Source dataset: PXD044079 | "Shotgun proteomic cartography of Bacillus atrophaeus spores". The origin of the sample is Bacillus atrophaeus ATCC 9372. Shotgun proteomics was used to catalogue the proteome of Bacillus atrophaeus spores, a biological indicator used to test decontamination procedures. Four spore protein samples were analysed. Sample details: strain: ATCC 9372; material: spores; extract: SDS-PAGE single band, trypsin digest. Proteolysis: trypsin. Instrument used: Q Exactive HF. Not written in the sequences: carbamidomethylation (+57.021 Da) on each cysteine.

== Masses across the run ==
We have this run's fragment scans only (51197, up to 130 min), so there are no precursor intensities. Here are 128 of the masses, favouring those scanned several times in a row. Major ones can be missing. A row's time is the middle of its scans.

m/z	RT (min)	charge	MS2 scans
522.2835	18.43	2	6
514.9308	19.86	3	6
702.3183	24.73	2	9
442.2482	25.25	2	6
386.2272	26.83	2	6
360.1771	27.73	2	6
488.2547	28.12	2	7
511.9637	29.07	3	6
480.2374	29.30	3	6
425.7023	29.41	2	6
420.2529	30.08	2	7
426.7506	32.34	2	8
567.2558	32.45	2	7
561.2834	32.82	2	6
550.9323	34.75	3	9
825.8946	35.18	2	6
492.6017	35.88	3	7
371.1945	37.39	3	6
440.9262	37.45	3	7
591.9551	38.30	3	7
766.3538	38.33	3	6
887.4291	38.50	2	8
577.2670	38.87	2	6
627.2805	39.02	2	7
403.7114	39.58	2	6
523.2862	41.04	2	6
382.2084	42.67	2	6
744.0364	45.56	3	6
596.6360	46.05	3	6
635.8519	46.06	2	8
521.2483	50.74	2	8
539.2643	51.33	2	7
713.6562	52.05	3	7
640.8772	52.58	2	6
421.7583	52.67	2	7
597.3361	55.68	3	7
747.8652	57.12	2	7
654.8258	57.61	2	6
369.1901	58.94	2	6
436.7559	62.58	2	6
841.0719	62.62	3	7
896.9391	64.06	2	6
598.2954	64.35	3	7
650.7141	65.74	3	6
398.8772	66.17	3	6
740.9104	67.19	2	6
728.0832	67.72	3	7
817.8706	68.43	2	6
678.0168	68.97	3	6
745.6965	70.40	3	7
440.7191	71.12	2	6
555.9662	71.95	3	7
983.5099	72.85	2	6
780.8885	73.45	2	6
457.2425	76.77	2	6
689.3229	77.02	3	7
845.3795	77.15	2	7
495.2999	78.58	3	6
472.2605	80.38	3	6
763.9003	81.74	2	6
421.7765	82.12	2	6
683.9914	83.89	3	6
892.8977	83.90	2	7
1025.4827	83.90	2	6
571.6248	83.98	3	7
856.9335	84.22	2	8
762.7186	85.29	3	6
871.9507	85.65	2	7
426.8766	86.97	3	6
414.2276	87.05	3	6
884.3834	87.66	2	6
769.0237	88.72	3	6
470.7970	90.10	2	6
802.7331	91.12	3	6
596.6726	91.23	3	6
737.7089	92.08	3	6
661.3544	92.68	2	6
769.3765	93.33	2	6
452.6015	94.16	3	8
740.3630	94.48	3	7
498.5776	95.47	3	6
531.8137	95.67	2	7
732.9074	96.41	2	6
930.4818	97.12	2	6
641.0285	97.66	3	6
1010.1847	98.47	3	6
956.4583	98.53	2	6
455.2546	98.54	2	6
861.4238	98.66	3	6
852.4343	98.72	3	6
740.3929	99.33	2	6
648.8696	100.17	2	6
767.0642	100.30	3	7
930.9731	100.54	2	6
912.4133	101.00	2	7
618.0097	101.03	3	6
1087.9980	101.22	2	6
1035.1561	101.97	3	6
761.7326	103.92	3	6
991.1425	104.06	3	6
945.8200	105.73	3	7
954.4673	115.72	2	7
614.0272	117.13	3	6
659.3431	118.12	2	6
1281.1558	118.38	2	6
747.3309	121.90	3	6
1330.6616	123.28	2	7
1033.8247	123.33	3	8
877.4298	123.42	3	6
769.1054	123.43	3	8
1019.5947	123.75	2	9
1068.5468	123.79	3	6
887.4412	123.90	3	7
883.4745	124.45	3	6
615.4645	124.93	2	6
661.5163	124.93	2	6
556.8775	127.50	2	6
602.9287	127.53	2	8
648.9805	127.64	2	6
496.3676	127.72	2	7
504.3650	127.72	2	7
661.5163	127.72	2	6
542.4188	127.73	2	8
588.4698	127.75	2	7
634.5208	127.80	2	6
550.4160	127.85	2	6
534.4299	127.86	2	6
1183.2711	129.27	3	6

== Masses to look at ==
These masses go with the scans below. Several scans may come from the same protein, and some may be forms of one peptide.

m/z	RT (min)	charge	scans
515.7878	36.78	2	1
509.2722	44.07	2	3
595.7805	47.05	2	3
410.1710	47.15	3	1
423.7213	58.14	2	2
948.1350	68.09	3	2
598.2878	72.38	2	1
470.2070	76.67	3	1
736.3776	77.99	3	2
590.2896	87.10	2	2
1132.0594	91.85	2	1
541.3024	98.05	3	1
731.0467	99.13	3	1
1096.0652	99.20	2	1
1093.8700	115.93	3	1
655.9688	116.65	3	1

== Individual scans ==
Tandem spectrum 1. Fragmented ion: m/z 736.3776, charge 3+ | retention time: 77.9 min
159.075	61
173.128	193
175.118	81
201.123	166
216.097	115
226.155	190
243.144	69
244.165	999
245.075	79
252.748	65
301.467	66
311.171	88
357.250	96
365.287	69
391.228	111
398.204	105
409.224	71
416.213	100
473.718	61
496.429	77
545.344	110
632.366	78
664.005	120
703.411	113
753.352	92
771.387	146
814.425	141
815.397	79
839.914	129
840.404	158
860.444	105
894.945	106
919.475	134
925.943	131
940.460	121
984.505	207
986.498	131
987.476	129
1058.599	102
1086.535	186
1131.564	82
Ranking:
* LSQSLHAFKEM(ox)TDAFQLPK (prob. 99%)
Ion assignments:
- 173.128: a2
- 201.123: b2
- 216.097: SQ internal
- 226.155: y2-H2O
- 244.165: y2
- 311.171: b3-H2O
- 357.250: y3
- 398.204: b4-H2O
- 416.213: b4
- 703.411: y6
- 771.387: y13^2
- 839.914: y14^2
- 925.943: b16^2
- 1131.564: y10-CH4SO

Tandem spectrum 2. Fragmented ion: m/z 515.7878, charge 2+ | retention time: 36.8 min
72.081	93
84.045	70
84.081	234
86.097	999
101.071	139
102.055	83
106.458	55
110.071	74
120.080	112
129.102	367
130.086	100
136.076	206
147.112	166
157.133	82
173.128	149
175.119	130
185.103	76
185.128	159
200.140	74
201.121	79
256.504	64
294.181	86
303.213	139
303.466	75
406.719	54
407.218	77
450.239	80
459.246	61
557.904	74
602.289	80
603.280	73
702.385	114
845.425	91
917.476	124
Ranking:
* LSQSLHAFK (prob. 99%)
Ion assignments:
- 84.045: Imm-Q-NH3
- 84.081: Imm-K-NH3
- 86.097: Imm-L/I
- 101.071: Imm-Q
- 110.071: Imm-H
- 120.080: Imm-F
- 129.102: y1-H2O
- 130.086: y1-NH3
- 147.112: y1
- 173.128: a2
- 201.121: b2
- 294.181: y2
- 406.719: y7-H2O^2
- 407.218: y7-NH3^2
- 450.239: y8-H2O^2
- 459.246: y8^2
- 702.385: y6
- 917.476: y8

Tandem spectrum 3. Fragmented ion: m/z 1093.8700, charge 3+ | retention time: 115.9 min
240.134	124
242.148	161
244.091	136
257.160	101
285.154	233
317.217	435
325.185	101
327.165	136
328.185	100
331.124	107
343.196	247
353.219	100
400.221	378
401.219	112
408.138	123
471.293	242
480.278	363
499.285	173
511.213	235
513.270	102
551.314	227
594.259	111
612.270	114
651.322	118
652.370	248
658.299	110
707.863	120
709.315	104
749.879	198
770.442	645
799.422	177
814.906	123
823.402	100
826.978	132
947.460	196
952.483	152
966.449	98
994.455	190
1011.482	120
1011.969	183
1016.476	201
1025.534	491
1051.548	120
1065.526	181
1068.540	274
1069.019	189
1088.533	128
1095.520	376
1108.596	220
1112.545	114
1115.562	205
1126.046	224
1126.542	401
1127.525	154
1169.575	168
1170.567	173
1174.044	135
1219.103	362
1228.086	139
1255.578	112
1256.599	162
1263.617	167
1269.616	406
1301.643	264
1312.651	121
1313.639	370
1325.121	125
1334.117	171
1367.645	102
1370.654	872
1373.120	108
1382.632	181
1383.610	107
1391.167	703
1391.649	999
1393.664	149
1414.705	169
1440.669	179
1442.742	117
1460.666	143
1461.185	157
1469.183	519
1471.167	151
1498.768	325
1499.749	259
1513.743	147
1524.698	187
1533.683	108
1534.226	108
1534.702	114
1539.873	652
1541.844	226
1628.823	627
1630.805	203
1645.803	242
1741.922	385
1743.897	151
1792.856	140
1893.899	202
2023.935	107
Ranking:
* TLQGVNETWDLETFFKGGSGSPEFTAYIGK (prob. 99%)
Ion assignments:
- 242.148: LQ internal
- 244.091: NE internal
- 285.154: QGV internal
- 317.217: y3
- 325.185: b3-H2O
- 343.196: b3
- 400.221: b4
- 471.293: a5
- 480.278: y4
- 499.285: b5
- 513.270: y9^2
- 551.314: y5
- 652.370: y6
- 709.315: PEFTAY internal
- 749.879: y15^2
- 799.422: y7
- 814.906: y16-NH3^2
- 823.402: y16^2
- 947.460: y18^2
- 1011.482: b9-H2O
- 1025.534: y9
- 1068.540: y20^2
- 1095.520: y10-NH3
- 1112.545: y10
- 1126.046: y21^2
- 1126.542: y21^2+i
- 1169.575: y11
- 1219.103: y22^2
- 1256.599: y12
- 1269.616: y23^2
- 1313.639: y13
- 1325.121: y24-H2O^2
- 1334.117: y24^2
- 1370.654: y14
- 1382.632: y25-NH3^2
- 1391.167: y25^2
- 1391.649: b26-H2O^2
- 1440.669: y26^2
- 1460.666: y27-NH3^2
- 1469.183: y27^2
- 1498.768: y15
- 1524.698: y28-NH3^2
- 1628.823: y16-NH3
- 1645.803: y16
- 1792.856: y17
Probably co-isolated: YDELPVRELWLVDIPAGEEKLNIVGTLAK, charge 3, m/z 1094.27; its peaks: b3 408.138, b9 1115.562, b10 1301.643, y15 1539.873

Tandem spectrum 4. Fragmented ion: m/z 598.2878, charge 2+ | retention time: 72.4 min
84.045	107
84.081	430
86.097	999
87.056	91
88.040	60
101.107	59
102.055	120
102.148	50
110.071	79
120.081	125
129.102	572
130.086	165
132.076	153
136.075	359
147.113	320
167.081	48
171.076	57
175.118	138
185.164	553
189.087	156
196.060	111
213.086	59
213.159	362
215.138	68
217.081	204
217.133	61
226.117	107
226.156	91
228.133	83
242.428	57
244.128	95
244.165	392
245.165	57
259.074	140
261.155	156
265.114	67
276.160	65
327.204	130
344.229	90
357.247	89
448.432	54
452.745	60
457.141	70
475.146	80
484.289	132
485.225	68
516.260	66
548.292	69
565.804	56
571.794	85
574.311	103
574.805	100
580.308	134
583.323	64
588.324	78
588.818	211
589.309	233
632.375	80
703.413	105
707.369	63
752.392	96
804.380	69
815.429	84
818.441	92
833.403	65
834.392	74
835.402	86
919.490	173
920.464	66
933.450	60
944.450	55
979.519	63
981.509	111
Relative to scan 1, this peptide measures about 1011.55 Da lighter. Shared peaks include that scan's y2, y3 and y6.
Ranking:
* EM(ox)TDAFQLPK (prob. 99%)
Ion assignments:
- 84.045: Imm-E-H2O
- 84.081: Imm-K-NH3
- 86.097: Imm-L/I
- 88.040: Imm-D
- 101.107: Imm-K
- 102.055: a1
- 120.081: Imm-F
- 129.102: y1-H2O
- 130.086: y1-NH3
- 147.113: y1
- 213.086: b2-CH4SO
- 226.156: y2-H2O
- 244.165: y2
- 259.074: b2-H2O
- 357.247: y3
- 475.146: b4-H2O
- 632.375: y5
- 703.413: y6
- 818.441: y7
- 919.490: y8

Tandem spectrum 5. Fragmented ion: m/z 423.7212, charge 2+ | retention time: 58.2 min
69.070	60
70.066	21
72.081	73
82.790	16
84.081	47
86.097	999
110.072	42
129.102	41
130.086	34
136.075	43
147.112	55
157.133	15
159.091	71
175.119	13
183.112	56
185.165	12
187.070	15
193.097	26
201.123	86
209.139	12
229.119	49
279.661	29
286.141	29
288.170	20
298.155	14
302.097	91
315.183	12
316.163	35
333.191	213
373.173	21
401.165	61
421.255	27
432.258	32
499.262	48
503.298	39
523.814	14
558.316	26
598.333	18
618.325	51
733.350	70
Ranking:
* IDDAVWK (prob. 99%)
Ion assignments:
- 72.081: Imm-V
- 84.081: Imm-K-NH3
- 86.097: Imm-L/I
- 129.102: y1-H2O
- 130.086: y1-NH3
- 147.112: y1
- 159.091: Imm-W
- 187.070: DA internal
- 201.123: a2
- 229.119: b2
- 286.141: DAV internal
- 302.097: DDA internal
- 315.183: y2-H2O
- 316.163: y2-NH3
- 333.191: y2
- 401.165: DDAV internal
- 432.258: y3
- 503.298: y4
- 618.325: y5
- 733.350: y6
Probably co-isolated: RVQDVIHVFR, charge 3, m/z 423.58; its peaks: y1 175.119, y3 421.255, b4 499.262, y4 558.316, b5 598.333

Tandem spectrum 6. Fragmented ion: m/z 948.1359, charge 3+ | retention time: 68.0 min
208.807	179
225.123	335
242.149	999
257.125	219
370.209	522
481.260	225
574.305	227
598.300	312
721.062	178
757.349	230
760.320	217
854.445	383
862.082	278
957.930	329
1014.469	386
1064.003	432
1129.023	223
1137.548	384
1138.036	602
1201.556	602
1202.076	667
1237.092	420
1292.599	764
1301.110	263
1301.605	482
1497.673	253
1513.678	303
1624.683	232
Ranking:
* IQQAGAFVICLQSQNTNDQKANEHK (prob. 90%)
Ion assignments:
- 225.123: b2-NH3
- 242.149: b2
- 257.125: QQ internal
- 370.209: b3
- 598.300: y5
- 757.349: y13^2
- 854.445: y7
- 957.930: y16^2
- 1014.469: y17^2
- 1064.003: y18^2
- 1129.023: y19-NH3^2
- 1137.548: y19^2
- 1201.556: y21^2
- 1237.092: y22^2
- 1292.599: y23-NH3^2
- 1301.110: y23^2
- 1301.605: y23^2+i
- 1513.678: y13

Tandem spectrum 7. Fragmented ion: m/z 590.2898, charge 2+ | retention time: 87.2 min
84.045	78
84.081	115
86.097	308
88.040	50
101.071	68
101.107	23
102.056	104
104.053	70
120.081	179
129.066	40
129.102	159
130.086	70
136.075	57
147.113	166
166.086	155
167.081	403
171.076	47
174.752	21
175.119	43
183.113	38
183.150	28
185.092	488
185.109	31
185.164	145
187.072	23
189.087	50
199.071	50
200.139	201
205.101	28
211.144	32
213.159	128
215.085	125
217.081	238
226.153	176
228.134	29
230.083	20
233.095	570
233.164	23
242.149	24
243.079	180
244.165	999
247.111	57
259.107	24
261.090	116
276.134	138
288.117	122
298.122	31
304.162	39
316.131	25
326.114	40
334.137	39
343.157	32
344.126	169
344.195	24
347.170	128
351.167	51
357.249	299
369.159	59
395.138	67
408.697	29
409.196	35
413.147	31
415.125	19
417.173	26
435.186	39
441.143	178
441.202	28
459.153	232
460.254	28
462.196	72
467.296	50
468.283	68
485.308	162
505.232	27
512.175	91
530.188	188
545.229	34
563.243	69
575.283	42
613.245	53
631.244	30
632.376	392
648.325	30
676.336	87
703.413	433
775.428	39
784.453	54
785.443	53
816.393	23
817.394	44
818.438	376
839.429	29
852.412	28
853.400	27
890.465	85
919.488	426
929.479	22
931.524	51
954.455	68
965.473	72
Relative to scan 4, this peptide measures about 16.00 Da lighter. Shared peaks include scan 4's y1, y2, y3, y5, y6, y7 and y8.
Ranking:
* EMTDAFQLPK (prob. 99%)
Ion assignments:
- 84.045: Imm-E-H2O
- 84.081: Imm-K-NH3
- 86.097: Imm-L/I
- 88.040: Imm-D
- 101.071: Imm-Q
- 101.107: Imm-K
- 102.056: a1
- 104.053: Imm-M
- 120.081: Imm-F
- 129.102: y1-H2O
- 130.086: y1-NH3
- 147.113: y1
- 183.150: LP-CO internal
- 187.072: DA internal
- 189.087: TD-CO internal
- 199.071: TD-H2O internal
- 211.144: LP internal
- 217.081: TD internal
- 226.153: y2-H2O
- 233.095: a2
- 242.149: QL internal
- 243.079: b2-H2O
- 244.165: y2
- 261.090: b2
- 276.134: FQ internal
- 288.117: TDA internal
- 334.137: DAF internal
- 344.126: b3-H2O
- 347.170: AFQ internal
- 357.249: y3
- 435.186: TDAF internal
- 459.153: b4-H2O
- 460.254: AFQL internal
- 462.196: DAFQ internal
- 467.296: y4-H2O
- 468.283: y4-NH3
- 485.308: y4
- 530.188: b5-H2O
- 632.376: y5
- 703.413: y6
- 818.438: y7
- 919.488: y8

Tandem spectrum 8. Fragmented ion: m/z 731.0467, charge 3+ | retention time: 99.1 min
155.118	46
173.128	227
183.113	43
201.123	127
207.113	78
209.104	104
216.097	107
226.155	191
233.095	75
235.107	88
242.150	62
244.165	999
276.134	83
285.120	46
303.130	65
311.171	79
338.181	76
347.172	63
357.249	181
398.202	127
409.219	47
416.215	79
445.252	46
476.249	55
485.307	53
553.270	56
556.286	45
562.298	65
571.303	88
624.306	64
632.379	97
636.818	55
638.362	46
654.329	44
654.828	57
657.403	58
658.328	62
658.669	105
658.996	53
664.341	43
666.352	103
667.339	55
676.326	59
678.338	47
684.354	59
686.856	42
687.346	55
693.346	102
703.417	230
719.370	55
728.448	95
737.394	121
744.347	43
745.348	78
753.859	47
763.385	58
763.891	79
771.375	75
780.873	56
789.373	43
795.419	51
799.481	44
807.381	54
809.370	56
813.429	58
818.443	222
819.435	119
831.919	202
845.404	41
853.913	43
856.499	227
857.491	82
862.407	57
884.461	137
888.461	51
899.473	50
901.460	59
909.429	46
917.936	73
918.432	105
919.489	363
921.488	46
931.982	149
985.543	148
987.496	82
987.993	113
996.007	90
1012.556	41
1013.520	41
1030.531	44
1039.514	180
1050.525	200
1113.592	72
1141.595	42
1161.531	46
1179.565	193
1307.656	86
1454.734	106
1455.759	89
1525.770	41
Relative to scan 1, the neutral mass is about 15.99 Da lighter. The peaks in common include scan 1's b2, b4, y2, y3 and y6. Shifted by that mass, divided by the ion's charge: that scan's b16^2 to 917.936, y13^2 to 763.385, y14^2 to 831.919.
Ranking:
* LSQSLHAFKEMTDAFQLPK (prob. 99%)
Ion assignments:
- 173.128: a2
- 183.113: b2-H2O
- 201.123: b2
- 209.104: HA internal
- 216.097: SQ internal
- 226.155: y2-H2O
- 233.095: MT internal
- 242.150: QL internal
- 244.165: y2
- 276.134: FQ internal
- 285.120: SQS-H2O internal
- 303.130: SQS internal
- 311.171: b3-H2O
- 338.181: SLH internal
- 347.172: AFQ internal
- 357.249: y3
- 398.202: b4-H2O
- 409.219: SLHA internal
- 416.215: b4
- 476.249: AFKE internal
- 485.307: y4
- 562.298: b10-H2O^2
- 571.303: b10^2
- 632.379: y5
- 636.818: b11^2
- 638.362: a6
- 654.329: y11^2
- 654.828: y11^2+i
- 664.341: y17^3
- 666.352: b6
- 678.338: b12-H2O^2
- 687.346: b12^2
- 693.346: y18^3
- 703.417: y6
- 737.394: b7
- 763.385: y13^2
- 763.891: y13^2+i
- 771.375: b14-H2O^2
- 818.443: y7
- 831.919: y14^2
- 845.404: b15-NH3^2
- 853.913: b15^2
- 884.461: b8
- 888.461: y15^2
- 909.429: b16-NH3^2
- 917.936: b16^2
- 918.432: b16^2+i
- 919.489: y8
- 931.982: y16^2
- 987.496: y17-NH3^2
- 987.993: y17-NH3^2+i
- 996.007: y17^2
- 1012.556: b9
- 1039.514: y18^2
- 1050.525: y9
- 1141.595: b10
- 1179.565: y10
- 1307.656: y11
- 1454.734: y12
- 1525.770: y13

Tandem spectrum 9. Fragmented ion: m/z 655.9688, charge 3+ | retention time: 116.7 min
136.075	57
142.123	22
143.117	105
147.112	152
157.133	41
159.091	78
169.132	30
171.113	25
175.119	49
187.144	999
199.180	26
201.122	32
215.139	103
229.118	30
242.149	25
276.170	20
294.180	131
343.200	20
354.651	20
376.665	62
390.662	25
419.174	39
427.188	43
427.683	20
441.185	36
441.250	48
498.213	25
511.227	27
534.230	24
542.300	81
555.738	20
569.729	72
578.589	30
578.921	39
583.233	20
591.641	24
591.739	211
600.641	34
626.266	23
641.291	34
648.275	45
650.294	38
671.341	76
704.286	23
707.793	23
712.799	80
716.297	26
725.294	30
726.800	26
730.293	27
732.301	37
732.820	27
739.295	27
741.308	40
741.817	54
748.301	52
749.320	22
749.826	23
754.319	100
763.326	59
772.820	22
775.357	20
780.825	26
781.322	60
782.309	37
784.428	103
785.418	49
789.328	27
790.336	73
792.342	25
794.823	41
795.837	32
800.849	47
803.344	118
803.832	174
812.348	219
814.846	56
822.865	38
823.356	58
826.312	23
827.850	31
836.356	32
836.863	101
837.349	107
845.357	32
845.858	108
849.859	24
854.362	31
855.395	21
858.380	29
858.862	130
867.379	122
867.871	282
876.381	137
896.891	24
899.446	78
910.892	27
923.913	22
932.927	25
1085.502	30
Ranking:
* TLQGVNETWDLETFFK with a calcium ion in place of two protons (+37.947 Da) (unlocalised) (prob. 90%)
Ion assignments:
- 147.112: y1
- 159.091: Imm-W
- 187.144: a2
- 201.122: DL-CO internal
- 215.139: b2
- 229.118: DL internal
- 242.149: LQ internal
- 276.170: y2-H2O
- 294.180: y2
- 343.200: b3
- 441.250: y3
- 542.300: y4
- 650.294: parent-NH3^3
- 671.341: y5
- 725.294: y11-H2O^2
- 784.428: y6
- 803.344: y13-H2O^2
- 803.832: y13-NH3^2
- 812.348: y13^2
- 867.379: y14-H2O^2
- 867.871: y14-NH3^2
- 876.381: y14^2
- 899.446: y7
- 923.913: y15-H2O^2
- 932.927: y15^2

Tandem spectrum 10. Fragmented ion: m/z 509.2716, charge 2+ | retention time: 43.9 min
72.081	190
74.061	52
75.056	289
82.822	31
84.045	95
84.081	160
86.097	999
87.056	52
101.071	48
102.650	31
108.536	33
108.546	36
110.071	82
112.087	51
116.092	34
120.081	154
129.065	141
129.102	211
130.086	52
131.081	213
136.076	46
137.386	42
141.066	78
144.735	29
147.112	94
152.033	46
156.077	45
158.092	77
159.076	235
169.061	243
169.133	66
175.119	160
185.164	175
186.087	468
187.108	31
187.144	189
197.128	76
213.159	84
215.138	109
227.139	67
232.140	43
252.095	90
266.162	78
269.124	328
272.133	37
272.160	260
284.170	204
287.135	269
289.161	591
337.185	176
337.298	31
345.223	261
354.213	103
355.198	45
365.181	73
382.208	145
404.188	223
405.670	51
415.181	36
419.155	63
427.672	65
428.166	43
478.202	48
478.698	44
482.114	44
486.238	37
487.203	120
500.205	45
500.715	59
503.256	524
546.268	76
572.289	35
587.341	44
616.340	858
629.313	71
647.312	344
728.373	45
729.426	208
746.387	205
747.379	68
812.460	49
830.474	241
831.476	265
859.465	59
Ranking:
* SALVTFDHK (prob. 99%)
Ion assignments:
- 72.081: Imm-V
- 74.061: Imm-T
- 84.081: Imm-K-NH3
- 86.097: Imm-L/I
- 110.071: Imm-H
- 120.081: Imm-F
- 129.102: y1-H2O
- 130.086: y1-NH3
- 131.081: a2
- 141.066: b2-H2O
- 147.112: y1
- 159.076: b2
- 266.162: y2-H2O
- 272.160: b3
- 284.170: y2
- 365.181: y6-NH3^2
- 546.268: y4
- 647.312: y5
- 728.373: y6-H2O
- 746.387: y6
- 859.465: y7

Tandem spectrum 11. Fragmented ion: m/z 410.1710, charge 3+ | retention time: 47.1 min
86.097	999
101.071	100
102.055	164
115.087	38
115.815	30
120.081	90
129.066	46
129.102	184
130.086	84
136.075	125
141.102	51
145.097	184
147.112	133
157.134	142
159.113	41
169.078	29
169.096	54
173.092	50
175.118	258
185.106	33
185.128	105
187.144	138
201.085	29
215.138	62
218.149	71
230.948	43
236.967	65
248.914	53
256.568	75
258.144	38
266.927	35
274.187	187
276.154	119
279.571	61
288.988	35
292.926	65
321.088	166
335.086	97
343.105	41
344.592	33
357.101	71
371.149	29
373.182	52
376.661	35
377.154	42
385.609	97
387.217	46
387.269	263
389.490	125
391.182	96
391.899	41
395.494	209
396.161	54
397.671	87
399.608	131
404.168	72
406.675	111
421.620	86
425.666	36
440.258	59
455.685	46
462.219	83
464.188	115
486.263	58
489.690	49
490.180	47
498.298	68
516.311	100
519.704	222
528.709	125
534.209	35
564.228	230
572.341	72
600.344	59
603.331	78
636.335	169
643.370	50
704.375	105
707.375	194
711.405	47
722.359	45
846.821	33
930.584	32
Ranking:
* TAEDEEELVR + a calcium ion in place of two protons (+37.947 Da) (site open) (prob. 90%)
Ion assignments:
- 86.097: Imm-L/I
- 102.055: Imm-E
- 145.097: a2
- 173.092: b2
- 175.118: y1
- 274.187: y2
- 387.269: y3
- 397.671: y6-H2O^2
- 404.168: parent-H2O^3
- 406.675: y6^2
- 464.188: y7^2
- 498.298: y4-H2O
- 516.311: y4
- 519.704: y8-H2O^2
- 528.709: y8^2
- 564.228: y9^2

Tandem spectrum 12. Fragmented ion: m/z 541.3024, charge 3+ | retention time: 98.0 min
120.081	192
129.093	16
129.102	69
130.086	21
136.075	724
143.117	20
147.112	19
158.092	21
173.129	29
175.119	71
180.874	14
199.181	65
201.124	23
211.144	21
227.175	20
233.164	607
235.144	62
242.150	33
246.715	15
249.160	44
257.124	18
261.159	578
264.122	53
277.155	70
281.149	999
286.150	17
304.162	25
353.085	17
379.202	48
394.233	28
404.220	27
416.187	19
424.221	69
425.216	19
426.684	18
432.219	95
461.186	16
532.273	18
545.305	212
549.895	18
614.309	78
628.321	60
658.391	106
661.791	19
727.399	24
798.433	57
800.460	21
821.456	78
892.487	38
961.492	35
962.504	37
Ranking:
* KDLQEIAYILQER selected as M+3 (prob. 99%)
Ion assignments:
- 136.075: Imm-Y
- 158.092: y1-NH3
- 175.119: y1
- 286.150: y2-H2O
- 304.162: y2
- 432.219: y3
- 545.305: y4
- 614.309: b5
- 658.391: y5
- 727.399: b6
- 798.433: b7
- 821.456: y6
- 892.487: y7
- 961.492: b8
- 962.504: b8+i

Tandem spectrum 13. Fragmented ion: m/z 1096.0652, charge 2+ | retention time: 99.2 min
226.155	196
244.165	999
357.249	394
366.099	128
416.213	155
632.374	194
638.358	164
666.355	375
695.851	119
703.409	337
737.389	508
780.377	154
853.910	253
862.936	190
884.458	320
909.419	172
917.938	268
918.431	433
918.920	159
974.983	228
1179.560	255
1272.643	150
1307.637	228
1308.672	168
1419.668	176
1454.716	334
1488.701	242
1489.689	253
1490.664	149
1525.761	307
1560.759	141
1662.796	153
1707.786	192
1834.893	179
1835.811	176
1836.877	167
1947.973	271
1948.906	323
The same neutral mass as scan 8, at another charge and at about the same time. The peaks in common include that scan's b16^2, y2, y3, y5, y6, y10, y12 and y13.
Ranking:
* LSQSLHAFKEMTDAFQLPK (prob. 99%)
Ion assignments:
- 226.155: y2-H2O
- 244.165: y2
- 357.249: y3
- 416.213: b4
- 632.374: y5
- 638.358: a6
- 666.355: b6
- 703.409: y6
- 737.389: b7
- 780.377: b14^2
- 853.910: b15^2
- 884.458: b8
- 909.419: b16-NH3^2
- 917.938: b16^2
- 1179.560: y10
- 1272.643: b11
- 1454.716: y12
- 1488.701: b13
- 1525.761: y13
- 1834.893: b16
- 1947.973: b17

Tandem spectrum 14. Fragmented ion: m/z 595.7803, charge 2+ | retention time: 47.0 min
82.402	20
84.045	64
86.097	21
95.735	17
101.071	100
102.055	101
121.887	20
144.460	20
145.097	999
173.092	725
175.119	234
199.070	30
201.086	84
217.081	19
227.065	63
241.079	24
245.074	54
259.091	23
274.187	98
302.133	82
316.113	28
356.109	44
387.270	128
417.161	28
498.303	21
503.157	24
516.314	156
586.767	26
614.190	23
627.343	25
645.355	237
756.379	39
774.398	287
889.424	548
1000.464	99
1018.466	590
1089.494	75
Relative to scan 11, the neutral mass is about 37.95 Da lighter. Recurring here: scan 11's b2, y1, y2, y3 and y4.
Ranking:
* TAEDEEELVR (prob. 99%)
Ion assignments:
- 84.045: Imm-E-H2O
- 86.097: Imm-L/I
- 102.055: Imm-E
- 145.097: a2
- 173.092: b2
- 175.119: y1
- 201.086: AE internal
- 217.081: ED-CO internal
- 227.065: ED-H2O internal
- 241.079: EE-H2O internal
- 245.074: ED internal
- 259.091: EE internal
- 274.187: y2
- 302.133: b3
- 316.113: AED internal
- 387.270: y3
- 417.161: b4
- 498.303: y4-H2O
- 503.157: EDEE internal
- 516.314: y4
- 627.343: y5-H2O
- 645.355: y5
- 774.398: y6
- 889.424: y7
- 1000.464: y8-H2O
- 1018.466: y8
- 1089.494: y9

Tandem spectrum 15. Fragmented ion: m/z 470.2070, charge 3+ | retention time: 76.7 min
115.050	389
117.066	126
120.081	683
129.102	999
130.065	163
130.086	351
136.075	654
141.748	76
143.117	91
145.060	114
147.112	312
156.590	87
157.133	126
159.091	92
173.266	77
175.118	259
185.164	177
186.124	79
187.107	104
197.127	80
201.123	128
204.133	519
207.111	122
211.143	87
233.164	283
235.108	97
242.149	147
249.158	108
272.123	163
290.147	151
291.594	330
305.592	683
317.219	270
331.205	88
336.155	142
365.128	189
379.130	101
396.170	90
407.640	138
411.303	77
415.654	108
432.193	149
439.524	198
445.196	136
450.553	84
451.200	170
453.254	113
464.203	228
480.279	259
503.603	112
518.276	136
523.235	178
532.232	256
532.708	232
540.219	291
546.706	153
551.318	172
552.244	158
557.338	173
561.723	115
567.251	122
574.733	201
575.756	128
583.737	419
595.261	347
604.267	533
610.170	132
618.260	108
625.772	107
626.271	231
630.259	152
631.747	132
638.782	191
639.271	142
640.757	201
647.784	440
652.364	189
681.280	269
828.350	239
Compared with scan 3, this peptide measures about 1870.99 Da lighter. The peaks in common include scan 3's y3, y4, y5 and y6.
Ranking:
* GGSGSPEFTAYIGK + a calcium ion in place of two protons (+37.947 Da) (site open) (prob. 90%)
Ion assignments:
- 115.050: b2
- 120.081: Imm-F
- 129.102: y1-H2O
- 130.086: y1-NH3
- 136.075: Imm-Y
- 147.112: y1
- 186.124: y2-H2O
- 187.107: y2-NH3
- 204.133: y2
- 317.219: y3
- 336.155: TAY internal
- 432.193: y12^3
- 451.200: y13^3
- 464.203: parent-H2O^3
- 480.279: y4
- 523.235: y9-H2O^2
- 551.318: y5
- 575.756: y10^2
- 595.261: y11-H2O^2
- 604.267: y11^2
- 610.170: b7
- 638.782: y12-H2O^2
- 639.271: y12-NH3^2
- 647.784: y12^2
- 652.364: y6

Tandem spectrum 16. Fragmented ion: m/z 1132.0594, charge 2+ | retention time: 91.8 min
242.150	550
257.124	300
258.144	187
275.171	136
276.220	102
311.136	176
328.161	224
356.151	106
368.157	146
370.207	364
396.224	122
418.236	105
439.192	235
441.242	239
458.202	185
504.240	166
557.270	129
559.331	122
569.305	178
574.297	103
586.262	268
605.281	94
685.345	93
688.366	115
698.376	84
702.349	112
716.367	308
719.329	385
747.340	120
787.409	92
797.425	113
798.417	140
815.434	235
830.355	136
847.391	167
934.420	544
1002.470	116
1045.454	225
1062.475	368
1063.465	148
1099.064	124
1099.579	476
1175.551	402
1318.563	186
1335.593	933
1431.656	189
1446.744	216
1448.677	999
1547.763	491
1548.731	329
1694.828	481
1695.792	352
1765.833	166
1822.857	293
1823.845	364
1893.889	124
Compared with scan 6, this peptide measures about 579.28 Da lighter. Shared peaks include scan 6's b2 and b3. Moved by the same mass: that scan's y7 to 275.171 (y2 here).
Ranking:
* IQQAGAFVICLQSQNTNDQK (prob. 99%)
Ion assignments:
- 242.150: b2
- 257.124: QQ internal
- 258.144: y2-NH3
- 275.171: y2
- 328.161: QQA internal
- 370.207: b3
- 441.242: b4
- 504.240: y4
- 569.305: b6
- 605.281: y5
- 698.376: b7-H2O
- 716.367: b7
- 719.329: y6
- 797.425: b8-H2O
- 798.417: b8-NH3
- 815.434: b8
- 830.355: y7-NH3
- 847.391: y7
- 934.420: y8
- 1002.470: y18-H2O^2
- 1045.454: y9-NH3
- 1062.475: y9
- 1175.551: y10
- 1318.563: y11-NH3
- 1335.593: y11
- 1431.656: y12-NH3
- 1448.677: y12
- 1547.763: y13
- 1694.828: y14
- 1765.833: y15
- 1822.857: y16
- 1823.845: y16+i
- 1893.889: y17

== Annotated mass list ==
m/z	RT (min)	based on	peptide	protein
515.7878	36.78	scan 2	LSQSLHAFK	Oligoendopeptidase F (A0ABN3ZHZ2)
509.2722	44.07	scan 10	SALVTFDHK	Oligoendopeptidase F (A0ABN3ZHZ2)
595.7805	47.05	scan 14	TAEDEEELVR	Oligoendopeptidase F (A0ABN3ZHZ2)
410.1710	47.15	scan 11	TAEDEEELVR with a calcium ion in place of two protons (+37.947 Da) (unlocalised)	Oligoendopeptidase F (A0ABN3ZHZ2)
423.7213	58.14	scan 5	IDDAVWK	Oligoendopeptidase F (A0ABN3ZHZ2)
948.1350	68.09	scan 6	IQQAGAFVICLQSQNTNDQKANEHK	Oligoendopeptidase F (A0ABN3ZHZ2)
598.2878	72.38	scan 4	EM(ox)TDAFQLPK	Oligoendopeptidase F (A0ABN3ZHZ2)
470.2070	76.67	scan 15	GGSGSPEFTAYIGK with a calcium ion in place of two protons (+37.947 Da); the site is not settled	Oligoendopeptidase F (A0ABN3ZHZ2)
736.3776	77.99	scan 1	LSQSLHAFKEM(ox)TDAFQLPK	Oligoendopeptidase F (A0ABN3ZHZ2)
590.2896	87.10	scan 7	EMTDAFQLPK	Oligoendopeptidase F (A0ABN3ZHZ2)
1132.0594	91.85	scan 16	IQQAGAFVICLQSQNTNDQK	Oligoendopeptidase F (A0ABN3ZHZ2)
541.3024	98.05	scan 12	KDLQEIAYILQER selected as M+3	Oligoendopeptidase F (A0ABN3ZHZ2)
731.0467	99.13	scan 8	LSQSLHAFKEMTDAFQLPK	Oligoendopeptidase F (A0ABN3ZHZ2)
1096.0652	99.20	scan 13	LSQSLHAFKEMTDAFQLPK	Oligoendopeptidase F (A0ABN3ZHZ2)
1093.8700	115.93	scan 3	TLQGVNETWDLETFFKGGSGSPEFTAYIGK	Oligoendopeptidase F (A0ABN3ZHZ2)
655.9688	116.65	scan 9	TLQGVNETWDLETFFK + a calcium ion in place of two protons (+37.947 Da) (site open)	Oligoendopeptidase F (A0ABN3ZHZ2)

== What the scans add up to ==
- Scans 1, 2, 3, 4, 5, 6, 7, 8, 9, 10, 11, 12, 13, 14, 15 and 16: 12 peptides of Oligoendopeptidase F (BATR1942_14395, A0ABN3ZHZ2). These scans cover residues 2-60, 72-96, 108-116, 120-126 and 132-144 of its 594 residues.